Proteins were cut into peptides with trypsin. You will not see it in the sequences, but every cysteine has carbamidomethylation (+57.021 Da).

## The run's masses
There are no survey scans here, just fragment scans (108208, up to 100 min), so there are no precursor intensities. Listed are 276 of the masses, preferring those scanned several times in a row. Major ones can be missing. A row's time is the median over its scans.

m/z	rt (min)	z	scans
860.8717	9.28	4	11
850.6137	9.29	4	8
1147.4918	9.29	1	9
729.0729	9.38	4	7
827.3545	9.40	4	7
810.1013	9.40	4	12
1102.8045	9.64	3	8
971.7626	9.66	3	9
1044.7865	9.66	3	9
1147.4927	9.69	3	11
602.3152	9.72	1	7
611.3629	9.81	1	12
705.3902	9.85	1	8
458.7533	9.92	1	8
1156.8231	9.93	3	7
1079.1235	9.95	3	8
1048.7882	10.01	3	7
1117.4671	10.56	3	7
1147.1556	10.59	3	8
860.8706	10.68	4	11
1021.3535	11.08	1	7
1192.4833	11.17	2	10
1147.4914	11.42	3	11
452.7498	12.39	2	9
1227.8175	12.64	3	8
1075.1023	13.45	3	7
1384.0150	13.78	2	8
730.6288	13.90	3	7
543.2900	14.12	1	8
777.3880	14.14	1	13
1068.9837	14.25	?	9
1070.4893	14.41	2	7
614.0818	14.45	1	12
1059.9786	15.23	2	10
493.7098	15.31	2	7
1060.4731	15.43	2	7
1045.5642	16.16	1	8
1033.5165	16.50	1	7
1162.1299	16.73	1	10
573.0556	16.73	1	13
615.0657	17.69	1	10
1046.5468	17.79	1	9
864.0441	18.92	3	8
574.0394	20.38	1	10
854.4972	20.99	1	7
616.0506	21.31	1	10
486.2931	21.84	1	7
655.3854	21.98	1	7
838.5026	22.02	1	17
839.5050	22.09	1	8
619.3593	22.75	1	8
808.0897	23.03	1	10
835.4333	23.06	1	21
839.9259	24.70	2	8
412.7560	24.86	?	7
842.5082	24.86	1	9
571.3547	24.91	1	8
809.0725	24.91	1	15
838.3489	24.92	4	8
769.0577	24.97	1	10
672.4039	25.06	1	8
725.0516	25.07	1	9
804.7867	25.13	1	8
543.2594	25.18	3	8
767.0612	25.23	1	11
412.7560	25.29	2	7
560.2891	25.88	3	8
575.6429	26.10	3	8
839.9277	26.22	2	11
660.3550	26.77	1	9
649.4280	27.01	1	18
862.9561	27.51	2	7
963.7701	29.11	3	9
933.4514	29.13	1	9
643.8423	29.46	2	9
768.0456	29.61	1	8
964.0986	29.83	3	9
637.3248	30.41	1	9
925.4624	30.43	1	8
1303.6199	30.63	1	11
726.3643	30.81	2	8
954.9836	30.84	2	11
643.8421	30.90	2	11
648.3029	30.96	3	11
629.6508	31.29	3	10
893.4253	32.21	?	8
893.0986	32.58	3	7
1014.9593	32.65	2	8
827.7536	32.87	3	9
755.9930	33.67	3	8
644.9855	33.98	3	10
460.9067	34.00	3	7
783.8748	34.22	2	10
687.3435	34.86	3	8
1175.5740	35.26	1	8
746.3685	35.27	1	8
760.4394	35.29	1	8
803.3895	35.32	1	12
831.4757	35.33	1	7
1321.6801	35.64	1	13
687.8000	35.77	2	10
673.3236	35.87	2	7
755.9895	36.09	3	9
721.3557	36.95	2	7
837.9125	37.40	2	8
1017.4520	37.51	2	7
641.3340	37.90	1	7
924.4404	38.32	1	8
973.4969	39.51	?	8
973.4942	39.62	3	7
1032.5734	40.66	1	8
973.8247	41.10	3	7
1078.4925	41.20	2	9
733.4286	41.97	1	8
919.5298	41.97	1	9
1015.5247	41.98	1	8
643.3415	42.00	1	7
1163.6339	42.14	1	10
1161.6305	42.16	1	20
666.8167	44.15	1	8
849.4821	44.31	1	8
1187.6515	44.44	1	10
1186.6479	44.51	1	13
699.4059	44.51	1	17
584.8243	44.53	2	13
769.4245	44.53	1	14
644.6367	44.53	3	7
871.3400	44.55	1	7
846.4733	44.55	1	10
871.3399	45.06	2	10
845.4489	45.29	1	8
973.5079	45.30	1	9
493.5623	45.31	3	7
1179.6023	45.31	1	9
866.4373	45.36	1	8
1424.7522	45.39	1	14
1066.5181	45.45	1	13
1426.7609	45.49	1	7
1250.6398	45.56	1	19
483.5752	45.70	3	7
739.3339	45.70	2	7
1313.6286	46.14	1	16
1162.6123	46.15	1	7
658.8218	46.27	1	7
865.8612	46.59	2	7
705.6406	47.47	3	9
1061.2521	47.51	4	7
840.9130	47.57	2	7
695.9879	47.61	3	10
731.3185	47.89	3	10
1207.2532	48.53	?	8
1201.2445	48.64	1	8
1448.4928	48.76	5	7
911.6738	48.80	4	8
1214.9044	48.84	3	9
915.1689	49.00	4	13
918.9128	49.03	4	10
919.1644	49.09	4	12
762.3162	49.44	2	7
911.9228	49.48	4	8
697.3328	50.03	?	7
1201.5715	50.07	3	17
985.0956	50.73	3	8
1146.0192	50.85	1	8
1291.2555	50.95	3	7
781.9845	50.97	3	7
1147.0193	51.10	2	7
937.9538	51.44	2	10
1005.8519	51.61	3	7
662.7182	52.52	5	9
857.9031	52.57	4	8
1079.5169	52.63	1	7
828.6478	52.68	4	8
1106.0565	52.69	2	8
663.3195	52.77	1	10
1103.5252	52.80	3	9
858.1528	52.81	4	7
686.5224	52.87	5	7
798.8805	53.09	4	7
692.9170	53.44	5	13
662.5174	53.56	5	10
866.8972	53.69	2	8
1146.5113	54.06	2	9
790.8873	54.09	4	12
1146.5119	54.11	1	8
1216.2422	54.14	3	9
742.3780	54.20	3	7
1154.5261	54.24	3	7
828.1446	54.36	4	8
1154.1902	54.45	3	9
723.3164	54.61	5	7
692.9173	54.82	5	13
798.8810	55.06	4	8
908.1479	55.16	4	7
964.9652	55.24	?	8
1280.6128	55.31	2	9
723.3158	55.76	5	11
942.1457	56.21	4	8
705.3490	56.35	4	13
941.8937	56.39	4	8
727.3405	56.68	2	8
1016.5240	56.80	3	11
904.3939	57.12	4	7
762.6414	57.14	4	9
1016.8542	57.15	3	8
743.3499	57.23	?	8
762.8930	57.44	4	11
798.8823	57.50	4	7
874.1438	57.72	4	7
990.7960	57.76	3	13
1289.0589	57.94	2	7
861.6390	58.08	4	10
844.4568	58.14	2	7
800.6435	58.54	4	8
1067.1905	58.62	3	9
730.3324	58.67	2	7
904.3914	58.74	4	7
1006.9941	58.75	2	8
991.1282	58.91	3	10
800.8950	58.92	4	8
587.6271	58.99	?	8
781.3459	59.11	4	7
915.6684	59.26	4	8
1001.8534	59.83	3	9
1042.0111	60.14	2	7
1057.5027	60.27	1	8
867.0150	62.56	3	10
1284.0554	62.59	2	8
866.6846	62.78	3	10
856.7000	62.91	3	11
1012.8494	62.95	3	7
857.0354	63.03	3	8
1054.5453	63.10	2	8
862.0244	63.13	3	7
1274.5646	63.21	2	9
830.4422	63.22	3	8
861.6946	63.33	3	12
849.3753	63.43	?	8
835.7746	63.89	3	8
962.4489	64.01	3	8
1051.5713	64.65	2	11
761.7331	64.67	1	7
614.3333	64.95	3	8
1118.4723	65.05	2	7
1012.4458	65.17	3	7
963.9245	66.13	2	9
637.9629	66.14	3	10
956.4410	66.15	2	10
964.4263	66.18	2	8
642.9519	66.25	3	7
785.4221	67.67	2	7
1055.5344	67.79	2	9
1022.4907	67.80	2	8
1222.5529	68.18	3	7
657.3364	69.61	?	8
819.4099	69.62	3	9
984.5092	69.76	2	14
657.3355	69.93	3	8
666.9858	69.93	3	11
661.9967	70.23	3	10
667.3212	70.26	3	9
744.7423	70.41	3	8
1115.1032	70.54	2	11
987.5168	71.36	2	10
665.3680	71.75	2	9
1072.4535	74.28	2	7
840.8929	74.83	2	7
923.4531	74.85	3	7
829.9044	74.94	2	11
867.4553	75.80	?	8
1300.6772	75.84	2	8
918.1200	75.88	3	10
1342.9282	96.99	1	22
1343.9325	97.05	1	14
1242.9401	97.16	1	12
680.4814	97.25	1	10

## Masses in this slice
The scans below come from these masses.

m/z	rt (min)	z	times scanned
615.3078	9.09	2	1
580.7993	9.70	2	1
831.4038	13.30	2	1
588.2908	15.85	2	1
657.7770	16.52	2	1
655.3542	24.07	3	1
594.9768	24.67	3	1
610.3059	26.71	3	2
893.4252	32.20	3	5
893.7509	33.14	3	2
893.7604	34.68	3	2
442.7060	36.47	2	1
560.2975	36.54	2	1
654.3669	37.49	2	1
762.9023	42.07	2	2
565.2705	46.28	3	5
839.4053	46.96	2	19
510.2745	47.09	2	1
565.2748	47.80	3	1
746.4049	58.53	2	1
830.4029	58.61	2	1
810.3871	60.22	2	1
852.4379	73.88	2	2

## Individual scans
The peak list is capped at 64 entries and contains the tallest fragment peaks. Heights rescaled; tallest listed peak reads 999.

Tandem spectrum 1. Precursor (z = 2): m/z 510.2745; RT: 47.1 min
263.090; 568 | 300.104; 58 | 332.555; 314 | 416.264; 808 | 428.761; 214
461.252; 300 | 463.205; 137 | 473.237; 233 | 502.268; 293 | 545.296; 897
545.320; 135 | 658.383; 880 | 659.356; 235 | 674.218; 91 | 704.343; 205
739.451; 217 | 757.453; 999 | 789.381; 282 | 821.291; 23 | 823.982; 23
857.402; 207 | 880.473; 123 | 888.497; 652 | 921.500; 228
Assignments: 757.45 is y7; 545.30 is y5; 658.38 is y6; 416.26 is y4; 888.50 is y8; 263.09 is b2; 739.45 is y7-H2O
Likeliest peptide: MMVLEGALR
P(correct): 99%

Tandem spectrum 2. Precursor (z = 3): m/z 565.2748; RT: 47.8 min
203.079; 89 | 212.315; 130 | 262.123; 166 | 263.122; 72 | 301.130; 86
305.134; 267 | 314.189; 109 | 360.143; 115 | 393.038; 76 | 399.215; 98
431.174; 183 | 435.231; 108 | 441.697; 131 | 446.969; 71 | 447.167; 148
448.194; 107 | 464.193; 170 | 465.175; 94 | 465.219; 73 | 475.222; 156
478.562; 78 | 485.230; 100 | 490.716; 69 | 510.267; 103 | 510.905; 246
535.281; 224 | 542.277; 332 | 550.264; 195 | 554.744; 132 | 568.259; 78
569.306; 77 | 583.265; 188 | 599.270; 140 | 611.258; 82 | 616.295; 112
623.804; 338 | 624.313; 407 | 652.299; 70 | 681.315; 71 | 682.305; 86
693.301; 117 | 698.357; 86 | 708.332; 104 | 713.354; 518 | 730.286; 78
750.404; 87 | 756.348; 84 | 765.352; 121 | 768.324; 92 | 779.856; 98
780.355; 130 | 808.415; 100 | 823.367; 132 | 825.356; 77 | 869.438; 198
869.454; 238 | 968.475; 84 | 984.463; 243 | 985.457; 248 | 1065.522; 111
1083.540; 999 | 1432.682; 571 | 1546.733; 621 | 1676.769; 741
Assignments: 1083.54 is y10; 1546.73 is y13; 1432.68 is y12; 713.35 is y6; 623.80 is y11^2; 542.28 is y10^2; 984.46 is y9; 869.45 is y8; 583.27 is a4; 431.17 is b3-NH3; 464.19 is NWY internal; 262.12 is b2; 765.35 is b13-H2O^2; 693.30 is b5-NH3; 1065.52 is y10-H2O; 435.23 is y8^2; 448.19 is b3; 708.33 is y12-NH3^2; 301.13 is NW internal; 611.26 is b4; 825.36 is b6
Likeliest peptide: FNWYVDGVEVH(+15.99)NAK
P(correct): 70%

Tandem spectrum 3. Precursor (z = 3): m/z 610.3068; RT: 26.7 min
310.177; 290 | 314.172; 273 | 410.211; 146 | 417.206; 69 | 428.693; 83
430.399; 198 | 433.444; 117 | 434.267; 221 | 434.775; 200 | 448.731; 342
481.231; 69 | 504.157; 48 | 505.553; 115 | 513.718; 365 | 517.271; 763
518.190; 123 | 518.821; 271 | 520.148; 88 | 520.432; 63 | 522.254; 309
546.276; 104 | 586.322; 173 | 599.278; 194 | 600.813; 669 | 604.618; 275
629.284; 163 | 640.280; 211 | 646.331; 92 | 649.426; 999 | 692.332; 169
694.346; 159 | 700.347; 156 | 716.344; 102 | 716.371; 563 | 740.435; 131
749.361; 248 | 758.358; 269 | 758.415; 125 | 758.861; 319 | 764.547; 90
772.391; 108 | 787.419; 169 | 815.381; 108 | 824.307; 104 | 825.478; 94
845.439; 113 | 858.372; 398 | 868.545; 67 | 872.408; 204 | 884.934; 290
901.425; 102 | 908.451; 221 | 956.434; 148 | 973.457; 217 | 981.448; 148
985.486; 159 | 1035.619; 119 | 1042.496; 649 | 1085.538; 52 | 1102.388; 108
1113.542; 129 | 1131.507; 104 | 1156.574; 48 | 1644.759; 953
Assignments: 1644.76 is y15; 517.27 is y5; 600.81 is y12^2; 1042.50 is b9; 716.37 is y7; 758.86 is y14^2+i; 604.62 is parent-NH3^3; 314.17 is b3; 758.36 is y14^2; 749.36 is y14-H2O^2; 692.33 is b13^2; 787.42 is y8; 629.28 is b5; 1113.54 is b10; 1085.54 is a10
Likeliest peptide: ALEEWRGEAAAQAEAAR
P(correct): 90%

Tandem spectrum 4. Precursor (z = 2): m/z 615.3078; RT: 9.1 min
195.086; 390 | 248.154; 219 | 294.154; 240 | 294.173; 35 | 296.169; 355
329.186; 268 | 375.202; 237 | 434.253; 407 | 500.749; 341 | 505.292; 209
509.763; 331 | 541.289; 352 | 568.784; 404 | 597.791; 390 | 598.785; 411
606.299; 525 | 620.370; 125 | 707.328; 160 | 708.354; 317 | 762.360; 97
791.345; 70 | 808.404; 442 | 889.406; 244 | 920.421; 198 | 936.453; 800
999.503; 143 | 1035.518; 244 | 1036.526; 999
Assignments: 936.45 is y8; 606.30 is parent-H2O^2; 808.40 is y7; 434.25 is y3; 195.09 is b2; 1035.52 is y9; 294.15 is b3; 505.29 is y4
Likeliest peptide: GHVQTSDAMRK
P(correct): 99%

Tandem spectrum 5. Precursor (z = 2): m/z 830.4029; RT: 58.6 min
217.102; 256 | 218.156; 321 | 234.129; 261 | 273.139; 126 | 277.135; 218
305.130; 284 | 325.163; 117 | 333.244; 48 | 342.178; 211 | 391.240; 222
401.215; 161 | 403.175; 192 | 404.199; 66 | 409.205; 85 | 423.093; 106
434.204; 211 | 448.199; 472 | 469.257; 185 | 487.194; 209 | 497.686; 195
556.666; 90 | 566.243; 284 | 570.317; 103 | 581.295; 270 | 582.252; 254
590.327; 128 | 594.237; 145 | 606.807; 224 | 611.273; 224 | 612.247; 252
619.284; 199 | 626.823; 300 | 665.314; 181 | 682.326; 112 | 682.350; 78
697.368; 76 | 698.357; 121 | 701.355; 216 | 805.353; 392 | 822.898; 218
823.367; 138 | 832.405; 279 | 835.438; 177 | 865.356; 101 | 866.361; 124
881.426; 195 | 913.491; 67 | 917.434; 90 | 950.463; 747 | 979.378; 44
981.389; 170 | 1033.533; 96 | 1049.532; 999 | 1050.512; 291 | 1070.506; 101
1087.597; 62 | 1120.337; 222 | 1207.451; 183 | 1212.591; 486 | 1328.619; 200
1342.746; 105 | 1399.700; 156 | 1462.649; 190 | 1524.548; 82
Assignments: 1049.53 is y10; 950.46 is y9; 1212.59 is y11; 448.20 is b3; 606.81 is y11^2; 611.27 is b4; 1328.62 is b11; 469.26 is y4; 835.44 is y8; 594.24 is b4-NH3; 865.36 is b7-NH3
Likeliest peptide: FNWYVDGVE(-18.01)VHNAK
P(correct): 15%
Close rivals: FNWYVD(-18.01)GVEVHNAK [15%]
The peaks do not settle the modification site.

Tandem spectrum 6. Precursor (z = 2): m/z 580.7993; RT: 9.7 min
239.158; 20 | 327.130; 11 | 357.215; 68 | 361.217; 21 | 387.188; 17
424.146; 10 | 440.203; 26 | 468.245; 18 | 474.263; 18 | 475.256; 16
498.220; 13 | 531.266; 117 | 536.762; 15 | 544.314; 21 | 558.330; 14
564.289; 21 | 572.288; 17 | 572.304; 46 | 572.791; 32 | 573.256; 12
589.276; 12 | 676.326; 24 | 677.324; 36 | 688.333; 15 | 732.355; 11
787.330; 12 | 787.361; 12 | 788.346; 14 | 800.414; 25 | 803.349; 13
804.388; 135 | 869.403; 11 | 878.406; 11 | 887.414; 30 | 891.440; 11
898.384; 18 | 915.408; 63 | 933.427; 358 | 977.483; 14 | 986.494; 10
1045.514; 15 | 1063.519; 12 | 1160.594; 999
Assignments: 1160.59 is parent; 933.43 is y8; 804.39 is y7; 531.27 is y9^2; 357.22 is b3; 915.41 is y8-H2O; 572.30 is b5; 800.41 is b7; 676.33 is y6; 468.25 is b4-NH3; 474.26 is y4; 387.19 is SDLA internal; 572.29 is parent-NH3^2; 787.36 is y7-NH3
Likeliest peptide: VKEQSDLADR
P(correct): 99%

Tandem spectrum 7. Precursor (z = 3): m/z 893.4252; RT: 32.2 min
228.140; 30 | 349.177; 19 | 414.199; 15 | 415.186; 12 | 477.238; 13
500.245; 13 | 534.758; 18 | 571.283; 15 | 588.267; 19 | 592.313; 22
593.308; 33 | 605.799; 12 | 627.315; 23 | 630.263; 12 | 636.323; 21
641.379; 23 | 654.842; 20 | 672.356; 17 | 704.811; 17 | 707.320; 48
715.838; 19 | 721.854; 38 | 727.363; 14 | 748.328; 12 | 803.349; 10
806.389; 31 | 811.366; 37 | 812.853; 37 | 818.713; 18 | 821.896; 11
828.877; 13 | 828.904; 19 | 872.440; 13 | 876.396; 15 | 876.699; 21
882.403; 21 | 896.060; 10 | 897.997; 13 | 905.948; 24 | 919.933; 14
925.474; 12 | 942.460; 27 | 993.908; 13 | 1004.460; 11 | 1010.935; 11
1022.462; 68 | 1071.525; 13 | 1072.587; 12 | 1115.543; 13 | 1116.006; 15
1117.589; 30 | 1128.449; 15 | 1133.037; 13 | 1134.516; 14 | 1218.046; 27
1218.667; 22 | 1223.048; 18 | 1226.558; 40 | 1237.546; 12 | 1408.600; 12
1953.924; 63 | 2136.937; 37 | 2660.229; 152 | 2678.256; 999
Assignments: 2678.26 is parent; 1022.46 is y9; 1953.92 is b18-H2O; 707.32 is y6; 2136.94 is y20; 806.39 is y7; 942.46 is b8; 641.38 is b5; 627.32 is b11-NH3^2; 592.31 is b10^2; 349.18 is y3; 588.27 is y5-H2O; 828.90 is b15^2; 1223.05 is b22^2; 704.81 is y13^2; 876.40 is y8-NH3; 477.24 is y4; 1133.04 is y21^2; 1237.55 is y11; 748.33 is y14^2; 1408.60 is y13; 1004.46 is y9-H2O; 1010.94 is y19-NH3^2; 803.35 is y15-H2O^2
Likeliest peptide: VQWKVDN(+0.98)ALQSGNSQESVTEQDSK
P(correct): 90%
Close rivals: VQWKVDNALQ(+0.98)SGNSQESVTEQDSK [10%]
The peaks do not settle the modification site.

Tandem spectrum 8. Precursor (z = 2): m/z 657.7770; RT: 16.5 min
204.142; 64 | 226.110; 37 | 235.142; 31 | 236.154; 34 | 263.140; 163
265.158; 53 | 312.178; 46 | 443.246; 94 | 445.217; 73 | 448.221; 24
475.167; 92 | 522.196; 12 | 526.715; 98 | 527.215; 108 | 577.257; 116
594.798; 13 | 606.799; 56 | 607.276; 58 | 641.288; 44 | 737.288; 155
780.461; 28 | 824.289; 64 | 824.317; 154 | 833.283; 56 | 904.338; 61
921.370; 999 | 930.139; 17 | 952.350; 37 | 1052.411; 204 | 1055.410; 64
Assignments: 921.37 is y8; 1052.41 is y9; 263.14 is b2; 737.29 is y6; 824.32 is y7; 577.26 is y5; 527.22 is y9^2+i; 526.72 is y9^2; 904.34 is y8-NH3; 235.14 is a2; 448.22 is y4
Likeliest peptide: YVMPSCESDAR
P(correct): 99%

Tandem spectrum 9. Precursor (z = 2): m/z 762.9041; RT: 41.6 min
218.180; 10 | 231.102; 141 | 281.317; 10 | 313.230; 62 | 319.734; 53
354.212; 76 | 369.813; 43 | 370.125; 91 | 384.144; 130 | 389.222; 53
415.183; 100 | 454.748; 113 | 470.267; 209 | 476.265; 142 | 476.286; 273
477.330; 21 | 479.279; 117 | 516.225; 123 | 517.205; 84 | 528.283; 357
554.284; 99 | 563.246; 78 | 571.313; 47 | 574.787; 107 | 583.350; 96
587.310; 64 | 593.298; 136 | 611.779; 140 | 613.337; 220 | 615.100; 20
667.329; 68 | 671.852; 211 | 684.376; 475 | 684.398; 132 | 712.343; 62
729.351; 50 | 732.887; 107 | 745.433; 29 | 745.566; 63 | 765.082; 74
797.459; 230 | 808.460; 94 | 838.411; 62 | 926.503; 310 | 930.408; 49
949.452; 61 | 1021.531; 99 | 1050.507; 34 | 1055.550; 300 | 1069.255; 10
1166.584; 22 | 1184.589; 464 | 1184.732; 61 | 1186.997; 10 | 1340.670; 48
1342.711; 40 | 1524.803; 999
Assignments: 1524.80 is parent; 684.38 is y6; 1184.59 is y10; 528.28 is y9^2; 926.50 is y8; 1055.55 is y9; 476.29 is y4; 797.46 is y7; 613.34 is y5; 470.27 is b5; 454.75 is y8-H2O^2; 415.18 is GVEE internal; 1340.67 is y12; 1166.58 is y10-H2O
Likeliest peptide: ALGVEEELAHTSIR
P(correct): 99%

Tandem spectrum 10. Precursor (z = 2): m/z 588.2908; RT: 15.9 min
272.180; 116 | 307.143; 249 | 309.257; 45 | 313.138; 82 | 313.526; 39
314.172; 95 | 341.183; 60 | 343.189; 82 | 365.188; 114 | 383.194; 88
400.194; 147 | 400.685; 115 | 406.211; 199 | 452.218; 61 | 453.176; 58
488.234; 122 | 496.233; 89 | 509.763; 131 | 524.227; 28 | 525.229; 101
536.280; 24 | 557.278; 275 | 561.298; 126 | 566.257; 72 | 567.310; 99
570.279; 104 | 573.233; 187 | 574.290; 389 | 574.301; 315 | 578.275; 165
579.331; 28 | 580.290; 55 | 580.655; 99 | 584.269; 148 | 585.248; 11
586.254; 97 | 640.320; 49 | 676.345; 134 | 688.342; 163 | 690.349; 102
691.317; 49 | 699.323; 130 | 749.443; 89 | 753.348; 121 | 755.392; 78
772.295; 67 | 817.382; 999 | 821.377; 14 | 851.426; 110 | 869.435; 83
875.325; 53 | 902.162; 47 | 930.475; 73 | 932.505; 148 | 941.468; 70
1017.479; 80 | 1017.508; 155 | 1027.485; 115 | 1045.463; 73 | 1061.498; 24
Assignments: 817.38 is y7; 574.30 is y5; 557.28 is y5-NH3; 307.14 is y2; 406.21 is y3; 688.34 is y6; 1017.51 is y9; 584.27 is b6-H2O; 400.19 is y7-H2O^2; 699.32 is b7; 488.23 is b5; 400.69 is y7-NH3^2; 851.43 is b9-H2O; 869.44 is b9; 930.48 is y8; 341.18 is b4-H2O; 585.25 is b6-NH3
Likeliest peptide: GTSLENPAVCK
P(correct): 99%

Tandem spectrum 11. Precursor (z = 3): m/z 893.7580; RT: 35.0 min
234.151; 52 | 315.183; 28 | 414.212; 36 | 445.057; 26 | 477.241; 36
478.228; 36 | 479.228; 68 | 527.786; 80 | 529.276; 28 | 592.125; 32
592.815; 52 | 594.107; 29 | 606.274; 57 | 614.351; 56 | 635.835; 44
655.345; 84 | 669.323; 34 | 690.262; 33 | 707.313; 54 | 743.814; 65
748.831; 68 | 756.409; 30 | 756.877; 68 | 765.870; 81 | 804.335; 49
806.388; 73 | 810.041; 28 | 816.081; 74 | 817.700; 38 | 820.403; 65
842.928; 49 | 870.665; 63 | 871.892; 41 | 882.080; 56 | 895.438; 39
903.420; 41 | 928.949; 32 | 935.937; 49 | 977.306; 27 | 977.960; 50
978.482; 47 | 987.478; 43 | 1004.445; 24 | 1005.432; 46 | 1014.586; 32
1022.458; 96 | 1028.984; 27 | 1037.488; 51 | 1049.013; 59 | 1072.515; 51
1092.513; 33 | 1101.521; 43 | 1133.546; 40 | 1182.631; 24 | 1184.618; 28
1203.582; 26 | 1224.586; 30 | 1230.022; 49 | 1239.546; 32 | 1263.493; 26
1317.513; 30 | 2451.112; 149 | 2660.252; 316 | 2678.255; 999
Assignments: 2678.26 is parent; 2451.11 is y22; 1022.46 is y9; 527.79 is b9^2; 806.39 is y7; 748.83 is y14^2; 820.40 is b15-NH3^2; 606.27 is y5; 707.31 is y6; 977.96 is b18-NH3^2; 804.34 is y15-NH3^2; 1005.43 is y9-NH3; 1101.52 is b20^2; 414.21 is b3; 1092.51 is b20-H2O^2; 756.41 is b6; 529.28 is WKVD internal; 1004.45 is y9-H2O; 1182.63 is b10
Likeliest peptide: VQWKVDNALQSGN(+0.98)SQESVTEQDSK at M+1
P(correct): 85%

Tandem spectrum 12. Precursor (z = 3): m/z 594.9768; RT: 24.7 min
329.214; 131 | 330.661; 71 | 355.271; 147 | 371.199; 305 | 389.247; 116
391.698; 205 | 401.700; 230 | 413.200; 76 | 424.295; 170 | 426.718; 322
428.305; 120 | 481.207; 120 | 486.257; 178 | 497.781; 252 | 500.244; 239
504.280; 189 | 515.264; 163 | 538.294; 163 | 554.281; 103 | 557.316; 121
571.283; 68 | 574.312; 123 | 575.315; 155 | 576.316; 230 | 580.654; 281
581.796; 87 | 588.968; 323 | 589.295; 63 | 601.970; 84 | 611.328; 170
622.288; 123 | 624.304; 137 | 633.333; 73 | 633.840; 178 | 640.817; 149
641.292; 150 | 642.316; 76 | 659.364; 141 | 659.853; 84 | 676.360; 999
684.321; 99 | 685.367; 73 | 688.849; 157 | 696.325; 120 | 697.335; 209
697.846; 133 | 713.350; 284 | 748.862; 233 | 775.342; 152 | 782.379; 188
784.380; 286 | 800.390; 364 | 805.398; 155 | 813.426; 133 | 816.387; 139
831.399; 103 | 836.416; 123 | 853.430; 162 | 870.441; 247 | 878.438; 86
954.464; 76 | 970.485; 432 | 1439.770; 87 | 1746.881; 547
Assignments: 676.36 is y6; 970.49 is b10; 800.39 is b8; 588.97 is parent-H2O^3; 426.72 is y8-H2O^2; 371.20 is b3; 713.35 is b7; 870.44 is y8; 500.24 is b4; 391.70 is b8-H2O^2; 504.28 is y4; 782.38 is b8-H2O; 853.43 is y8-NH3; 575.32 is y5; 805.40 is y16-NH3^2; 624.30 is b6-H2O; 697.85 is b14^2; 813.43 is y7; 696.33 is b7-NH3; 389.25 is y3; 554.28 is b11^2; 642.32 is b6; 633.33 is y13-H2O^2; 571.28 is b5; 589.30 is parent-NH3^3
Likeliest peptide: RVDEAAASLGHTADTLR
P(correct): 99%

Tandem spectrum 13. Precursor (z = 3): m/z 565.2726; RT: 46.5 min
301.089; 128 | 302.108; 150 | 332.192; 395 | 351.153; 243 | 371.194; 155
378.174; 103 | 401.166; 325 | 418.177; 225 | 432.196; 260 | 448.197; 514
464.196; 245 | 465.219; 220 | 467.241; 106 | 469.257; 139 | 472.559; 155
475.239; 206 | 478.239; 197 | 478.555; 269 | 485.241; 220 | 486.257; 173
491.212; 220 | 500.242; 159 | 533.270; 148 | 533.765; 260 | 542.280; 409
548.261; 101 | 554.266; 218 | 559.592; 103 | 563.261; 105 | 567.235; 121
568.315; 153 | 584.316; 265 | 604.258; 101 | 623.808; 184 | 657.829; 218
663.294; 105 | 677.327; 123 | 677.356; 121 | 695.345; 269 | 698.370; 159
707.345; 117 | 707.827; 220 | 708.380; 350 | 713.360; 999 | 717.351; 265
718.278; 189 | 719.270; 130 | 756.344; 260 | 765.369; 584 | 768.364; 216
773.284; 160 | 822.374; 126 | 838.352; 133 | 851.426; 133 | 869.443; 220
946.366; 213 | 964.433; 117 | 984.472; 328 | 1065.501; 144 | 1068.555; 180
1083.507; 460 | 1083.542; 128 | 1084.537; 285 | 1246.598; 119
Assignments: 713.36 is y6; 765.37 is y13-NH3^2; 448.20 is b3; 542.28 is y10^2; 332.19 is y3; 984.47 is y9; 401.17 is DGVE internal; 695.35 is y6-H2O; 584.32 is y5; 533.77 is y10-NH3^2; 485.24 is y4; 707.83 is y12-H2O^2; 869.44 is y8; 623.81 is y11^2; 371.19 is VDGV internal; 533.27 is y10-H2O^2; 851.43 is y8-H2O; 1083.54 is y10; 1246.60 is y11; 964.43 is b8-NH3; 563.26 is NWYV internal; 559.59 is parent-NH3^3
Likeliest peptide: FNWYVDGVEVH(+15.99)NAK
P(correct): 75%

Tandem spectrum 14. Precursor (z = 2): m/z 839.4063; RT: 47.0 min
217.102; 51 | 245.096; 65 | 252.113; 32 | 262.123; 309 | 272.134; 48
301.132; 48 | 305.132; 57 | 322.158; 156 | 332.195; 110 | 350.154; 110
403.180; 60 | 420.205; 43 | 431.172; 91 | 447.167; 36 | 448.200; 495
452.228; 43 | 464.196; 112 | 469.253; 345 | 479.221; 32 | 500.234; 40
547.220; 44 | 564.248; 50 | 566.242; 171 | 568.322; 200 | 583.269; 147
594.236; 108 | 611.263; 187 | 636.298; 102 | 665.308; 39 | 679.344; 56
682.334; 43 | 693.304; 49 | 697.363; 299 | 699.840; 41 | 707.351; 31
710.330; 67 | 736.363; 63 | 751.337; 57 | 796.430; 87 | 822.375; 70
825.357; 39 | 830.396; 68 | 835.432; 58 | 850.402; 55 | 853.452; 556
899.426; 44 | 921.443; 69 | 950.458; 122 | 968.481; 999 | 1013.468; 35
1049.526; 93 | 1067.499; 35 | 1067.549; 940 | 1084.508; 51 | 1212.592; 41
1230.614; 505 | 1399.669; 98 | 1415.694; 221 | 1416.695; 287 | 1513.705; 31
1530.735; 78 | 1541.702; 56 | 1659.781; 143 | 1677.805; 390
Assignments: 968.48 is y9; 1067.55 is y10; 853.45 is y8; 1230.61 is y11; 448.20 is b3; 1677.81 is parent; 469.25 is y4; 697.36 is y6; 1416.70 is y12; 568.32 is y5; 611.26 is b4; 583.27 is a4; 464.20 is NWY internal; 332.20 is y3; 594.24 is b4-NH3; 1399.67 is y12-NH3; 431.17 is b3-NH3; 796.43 is y7; 1530.74 is y13; 830.40 is parent-H2O^2; 710.33 is b5; 245.10 is b2-NH3; 564.25 is WYVD internal; 693.30 is b5-NH3; 301.13 is NW internal; 682.33 is a5; 420.21 is a3; 452.23 is y4-NH3; 1212.59 is y11-H2O; 699.84 is y12-H2O^2; 825.36 is b6
Likeliest peptide: FNWYVDGVEVHNAK
P(correct): 99%

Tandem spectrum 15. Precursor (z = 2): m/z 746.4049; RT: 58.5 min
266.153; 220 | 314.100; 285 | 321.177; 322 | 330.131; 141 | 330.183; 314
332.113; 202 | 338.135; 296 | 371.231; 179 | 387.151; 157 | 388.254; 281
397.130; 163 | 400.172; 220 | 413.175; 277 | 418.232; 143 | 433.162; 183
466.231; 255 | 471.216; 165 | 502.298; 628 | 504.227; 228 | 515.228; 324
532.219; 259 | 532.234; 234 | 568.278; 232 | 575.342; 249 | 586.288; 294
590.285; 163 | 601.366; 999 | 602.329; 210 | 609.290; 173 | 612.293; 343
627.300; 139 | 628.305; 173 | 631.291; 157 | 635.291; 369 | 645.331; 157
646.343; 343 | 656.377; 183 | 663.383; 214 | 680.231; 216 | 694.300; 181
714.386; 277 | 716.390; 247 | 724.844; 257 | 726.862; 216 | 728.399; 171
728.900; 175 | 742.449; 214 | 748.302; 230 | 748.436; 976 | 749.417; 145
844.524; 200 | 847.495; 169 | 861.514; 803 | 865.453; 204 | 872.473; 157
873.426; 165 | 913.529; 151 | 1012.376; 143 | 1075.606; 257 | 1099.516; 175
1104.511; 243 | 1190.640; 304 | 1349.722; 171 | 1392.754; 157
Assignments: 601.37 is y5; 748.44 is y6; 861.51 is y7; 502.30 is y4; 646.34 is y11^2; 1190.64 is y10; 388.25 is y3; 532.22 is b5; 1075.61 is y9; 504.23 is a5; 371.23 is y3-NH3; 873.43 is b8-H2O; 631.29 is b6; 1392.75 is y12; 330.13 is DDV internal
Likeliest peptide: VTTDDVLFVNQLK
P(correct): 99%

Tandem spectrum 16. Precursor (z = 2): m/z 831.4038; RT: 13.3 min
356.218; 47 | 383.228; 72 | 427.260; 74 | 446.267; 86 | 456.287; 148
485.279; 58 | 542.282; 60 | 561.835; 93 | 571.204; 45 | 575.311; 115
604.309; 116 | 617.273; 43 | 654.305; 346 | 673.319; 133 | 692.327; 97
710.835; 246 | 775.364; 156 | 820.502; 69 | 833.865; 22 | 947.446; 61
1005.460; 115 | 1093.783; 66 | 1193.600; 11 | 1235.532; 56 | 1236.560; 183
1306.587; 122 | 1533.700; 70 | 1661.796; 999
Assignments: 1661.80 is parent; 673.32 is y7-NH3; 1306.59 is y15; 575.31 is y6; 692.33 is b15-H2O^2; 446.27 is y5; 427.26 is b4; 947.45 is y10; 1235.53 is y14; 356.22 is b3
Likeliest peptide: LELAGSSGGAEDEGKGGK
P(correct): 90%

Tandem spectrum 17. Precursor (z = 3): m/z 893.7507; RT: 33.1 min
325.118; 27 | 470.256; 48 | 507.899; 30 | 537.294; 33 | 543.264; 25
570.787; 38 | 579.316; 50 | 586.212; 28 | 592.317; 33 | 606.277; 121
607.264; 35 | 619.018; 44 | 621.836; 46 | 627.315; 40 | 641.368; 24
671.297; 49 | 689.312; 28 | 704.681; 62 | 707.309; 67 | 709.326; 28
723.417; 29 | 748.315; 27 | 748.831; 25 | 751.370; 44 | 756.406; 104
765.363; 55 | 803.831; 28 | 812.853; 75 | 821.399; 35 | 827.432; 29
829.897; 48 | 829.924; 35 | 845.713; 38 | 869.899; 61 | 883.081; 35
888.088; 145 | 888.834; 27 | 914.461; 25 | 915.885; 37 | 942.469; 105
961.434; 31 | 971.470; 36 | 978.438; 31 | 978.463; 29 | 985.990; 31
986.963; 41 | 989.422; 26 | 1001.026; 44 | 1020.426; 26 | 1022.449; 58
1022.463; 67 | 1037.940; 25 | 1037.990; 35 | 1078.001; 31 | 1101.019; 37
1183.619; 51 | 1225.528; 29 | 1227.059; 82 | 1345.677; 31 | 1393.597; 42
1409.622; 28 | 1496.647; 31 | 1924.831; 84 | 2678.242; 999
Against scan 7, this peptide measures about 0.98 Da heavier. Recurring here: scan 7's b5, b8, b10^2, y6 and y9. Shifted by that mass, divided by the ion's charge: scan 7's y14^2 to 748.83.
Assignments: 888.09 is parent-NH3^3; 606.28 is y5; 942.47 is b8; 756.41 is b6; 812.85 is y15^2; 1022.46 is y9; 707.31 is y6; 765.36 is b14^2; 1183.62 is b10; 986.96 is b18^2; 627.32 is b11-NH3^2; 592.32 is b10^2; 1496.65 is y14; 978.46 is b18-NH3^2; 803.83 is y15-H2O^2; 689.31 is y6-H2O; 1409.62 is y13; 748.83 is y14^2; 641.37 is b5
Likeliest peptide: VQWKVDN(+0.98)ALQSGN(+0.98)SQESVTEQDSK
P(correct): 80%
Close rivals: VQWKVDN(+0.98)ALQSGNSQ(+0.98)ESVTEQDSK [5%]
The peaks do not settle the modification site.

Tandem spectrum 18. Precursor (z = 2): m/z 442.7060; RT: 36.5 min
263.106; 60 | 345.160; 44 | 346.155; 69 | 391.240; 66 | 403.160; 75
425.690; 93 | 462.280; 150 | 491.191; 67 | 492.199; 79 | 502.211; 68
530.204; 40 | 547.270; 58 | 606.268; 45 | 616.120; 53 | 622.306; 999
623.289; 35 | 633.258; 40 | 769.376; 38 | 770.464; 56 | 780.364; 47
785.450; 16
Assignments: 622.31 is y5; 462.28 is y4; 391.24 is y3; 263.11 is b2; 345.16 is CAL internal; 769.38 is y6
Likeliest peptide: DFCALMK
P(correct): 99%

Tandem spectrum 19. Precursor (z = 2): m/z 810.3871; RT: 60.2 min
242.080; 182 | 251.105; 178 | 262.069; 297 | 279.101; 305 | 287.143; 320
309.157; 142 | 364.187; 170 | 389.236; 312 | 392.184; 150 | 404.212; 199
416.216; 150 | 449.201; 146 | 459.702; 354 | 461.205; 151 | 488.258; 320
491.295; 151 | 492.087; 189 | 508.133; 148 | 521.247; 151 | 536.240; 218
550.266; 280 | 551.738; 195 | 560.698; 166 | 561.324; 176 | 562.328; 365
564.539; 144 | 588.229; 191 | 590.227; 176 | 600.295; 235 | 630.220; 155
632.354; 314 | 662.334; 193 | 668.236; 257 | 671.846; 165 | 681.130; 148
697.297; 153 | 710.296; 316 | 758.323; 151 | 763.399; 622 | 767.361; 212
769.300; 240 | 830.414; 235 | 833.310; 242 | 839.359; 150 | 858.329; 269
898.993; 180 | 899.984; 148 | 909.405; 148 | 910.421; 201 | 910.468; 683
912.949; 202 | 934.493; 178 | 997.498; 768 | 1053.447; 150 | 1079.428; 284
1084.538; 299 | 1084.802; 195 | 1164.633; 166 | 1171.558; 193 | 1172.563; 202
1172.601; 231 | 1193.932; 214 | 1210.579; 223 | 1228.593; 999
Assignments: 1228.59 is y12; 997.50 is y9; 910.47 is y8; 763.40 is y7; 710.30 is b7; 632.35 is y6; 389.24 is y3; 279.10 is b2; 1084.54 is y10; 1210.58 is y12-H2O; 536.24 is b5; 1172.56 is y11+i; 662.33 is y13-H2O^2; 1171.56 is y11; 251.11 is a2; 561.32 is y5; 364.19 is a3; 392.18 is b3; 839.36 is b8-H2O; 449.20 is b4
Likeliest peptide: DYLGSSSFMAATLEK
P(correct): 99%

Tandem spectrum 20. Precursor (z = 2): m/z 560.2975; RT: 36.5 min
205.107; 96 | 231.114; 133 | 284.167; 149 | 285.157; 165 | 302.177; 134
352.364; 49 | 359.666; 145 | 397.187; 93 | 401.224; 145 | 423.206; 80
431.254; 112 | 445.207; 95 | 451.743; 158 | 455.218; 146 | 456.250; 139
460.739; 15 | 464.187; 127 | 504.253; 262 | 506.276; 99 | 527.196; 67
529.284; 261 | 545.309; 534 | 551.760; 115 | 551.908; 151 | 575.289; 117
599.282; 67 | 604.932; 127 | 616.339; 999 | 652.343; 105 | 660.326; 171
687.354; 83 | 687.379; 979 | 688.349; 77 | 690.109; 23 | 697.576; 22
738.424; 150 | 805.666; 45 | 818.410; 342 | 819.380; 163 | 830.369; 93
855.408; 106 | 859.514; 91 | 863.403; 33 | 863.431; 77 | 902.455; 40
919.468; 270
Assignments: 616.34 is y5; 687.38 is y6; 545.31 is y4; 818.41 is y7; 919.47 is y8; 504.25 is b5; 302.18 is b3; 575.29 is b6; 902.46 is y8-NH3
Likeliest peptide: SLTMAALEQR
P(correct): 99%

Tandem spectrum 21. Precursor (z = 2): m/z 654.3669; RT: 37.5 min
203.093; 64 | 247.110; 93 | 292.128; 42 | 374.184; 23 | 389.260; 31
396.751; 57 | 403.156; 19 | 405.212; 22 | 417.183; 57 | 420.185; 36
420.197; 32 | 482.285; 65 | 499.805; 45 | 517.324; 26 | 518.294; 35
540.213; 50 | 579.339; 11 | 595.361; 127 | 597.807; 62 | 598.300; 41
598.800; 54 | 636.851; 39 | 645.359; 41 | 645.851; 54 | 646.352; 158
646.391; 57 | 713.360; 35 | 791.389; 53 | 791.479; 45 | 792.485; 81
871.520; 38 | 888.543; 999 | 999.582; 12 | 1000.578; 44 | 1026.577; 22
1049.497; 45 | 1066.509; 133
Assignments: 888.54 is y8; 595.36 is y5; 482.29 is y4; 645.85 is parent-NH3^2; 791.48 is y7; 292.13 is b2; 645.36 is parent-H2O^2; 871.52 is y8-NH3; 420.19 is b3; 713.36 is b6; 403.16 is b3-NH3; 999.58 is y9-NH3
Likeliest peptide: QYQPPVIHLGR
P(correct): 99%

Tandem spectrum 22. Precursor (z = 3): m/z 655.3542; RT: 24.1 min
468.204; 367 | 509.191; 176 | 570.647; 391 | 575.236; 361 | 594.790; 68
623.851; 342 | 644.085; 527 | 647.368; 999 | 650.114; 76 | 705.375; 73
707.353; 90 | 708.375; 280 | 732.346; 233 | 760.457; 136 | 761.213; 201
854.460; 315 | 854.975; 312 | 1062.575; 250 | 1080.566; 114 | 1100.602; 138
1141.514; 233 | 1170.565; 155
Assignments: 647.37 is y6; 623.85 is y11^2; 854.46 is y15^2; 760.46 is y7; 705.38 is y12^2
Likeliest peptide: QQLANYDKDKLSLAQTK
P(correct): 90%

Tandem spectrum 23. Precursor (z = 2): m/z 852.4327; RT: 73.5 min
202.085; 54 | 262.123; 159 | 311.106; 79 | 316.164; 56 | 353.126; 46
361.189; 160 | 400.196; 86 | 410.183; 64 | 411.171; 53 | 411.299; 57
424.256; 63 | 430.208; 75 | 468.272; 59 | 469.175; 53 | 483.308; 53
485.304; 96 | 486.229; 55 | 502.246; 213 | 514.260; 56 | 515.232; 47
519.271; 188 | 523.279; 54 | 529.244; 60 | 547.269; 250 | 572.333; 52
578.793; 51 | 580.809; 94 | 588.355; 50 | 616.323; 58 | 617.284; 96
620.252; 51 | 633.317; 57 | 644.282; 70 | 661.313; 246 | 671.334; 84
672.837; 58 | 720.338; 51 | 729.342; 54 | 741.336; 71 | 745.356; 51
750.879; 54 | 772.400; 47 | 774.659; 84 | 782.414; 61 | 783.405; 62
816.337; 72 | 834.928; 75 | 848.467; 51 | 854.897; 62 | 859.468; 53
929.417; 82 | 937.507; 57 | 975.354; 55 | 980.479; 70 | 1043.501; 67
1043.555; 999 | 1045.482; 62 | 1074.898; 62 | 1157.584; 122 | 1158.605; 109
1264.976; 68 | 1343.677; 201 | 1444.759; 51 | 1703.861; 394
Assignments: 1043.56 is y10; 1703.86 is parent; 547.27 is b4; 661.31 is b5; 1343.68 is y12; 519.27 is a4; 361.19 is b3; 262.12 is b2; 1157.58 is y11; 485.30 is y5; 400.20 is NVW internal; 929.42 is b8-NH3; 741.34 is b6-NH3; 644.28 is b5-NH3; 633.32 is a5; 859.47 is y8; 572.33 is y6
Likeliest peptide: FNVWNPSTWSLGPAK
P(correct): 99%

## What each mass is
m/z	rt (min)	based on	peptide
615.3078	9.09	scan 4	GHVQTSDAMRK
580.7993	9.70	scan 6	VKEQSDLADR
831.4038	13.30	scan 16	LELAGSSGGAEDEGKGGK
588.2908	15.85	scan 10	GTSLENPAVCK
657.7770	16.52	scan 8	YVMPSCESDAR
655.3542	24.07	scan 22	QQLANYDKDKLSLAQTK
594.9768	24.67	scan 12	RVDEAAASLGHTADTLR
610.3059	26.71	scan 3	ALEEWRGEAAAQAEAAR
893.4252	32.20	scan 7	VQWKVDN(+0.98)ALQSGNSQESVTEQDSK (site uncertain)
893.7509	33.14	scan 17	VQWKVDN(+0.98)ALQSGN(+0.98)SQESVTEQDSK (site uncertain)
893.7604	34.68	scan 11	VQWKVDNALQSGN(+0.98)SQESVTEQDSK at M+1
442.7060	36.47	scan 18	DFCALMK
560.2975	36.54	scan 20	SLTMAALEQR
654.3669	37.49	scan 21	QYQPPVIHLGR
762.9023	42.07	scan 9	ALGVEEELAHTSIR
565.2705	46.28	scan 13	FNWYVDGVEVH(+15.99)NAK (uncertain)
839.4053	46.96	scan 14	FNWYVDGVEVHNAK
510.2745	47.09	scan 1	MMVLEGALR
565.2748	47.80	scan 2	FNWYVDGVEVH(+15.99)NAK (uncertain)
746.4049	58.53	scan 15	VTTDDVLFVNQLK
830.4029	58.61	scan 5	FNWYVDGVE(-18.01)VHNAK (only a guess)
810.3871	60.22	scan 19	DYLGSSSFMAATLEK
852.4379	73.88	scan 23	FNVWNPSTWSLGPAK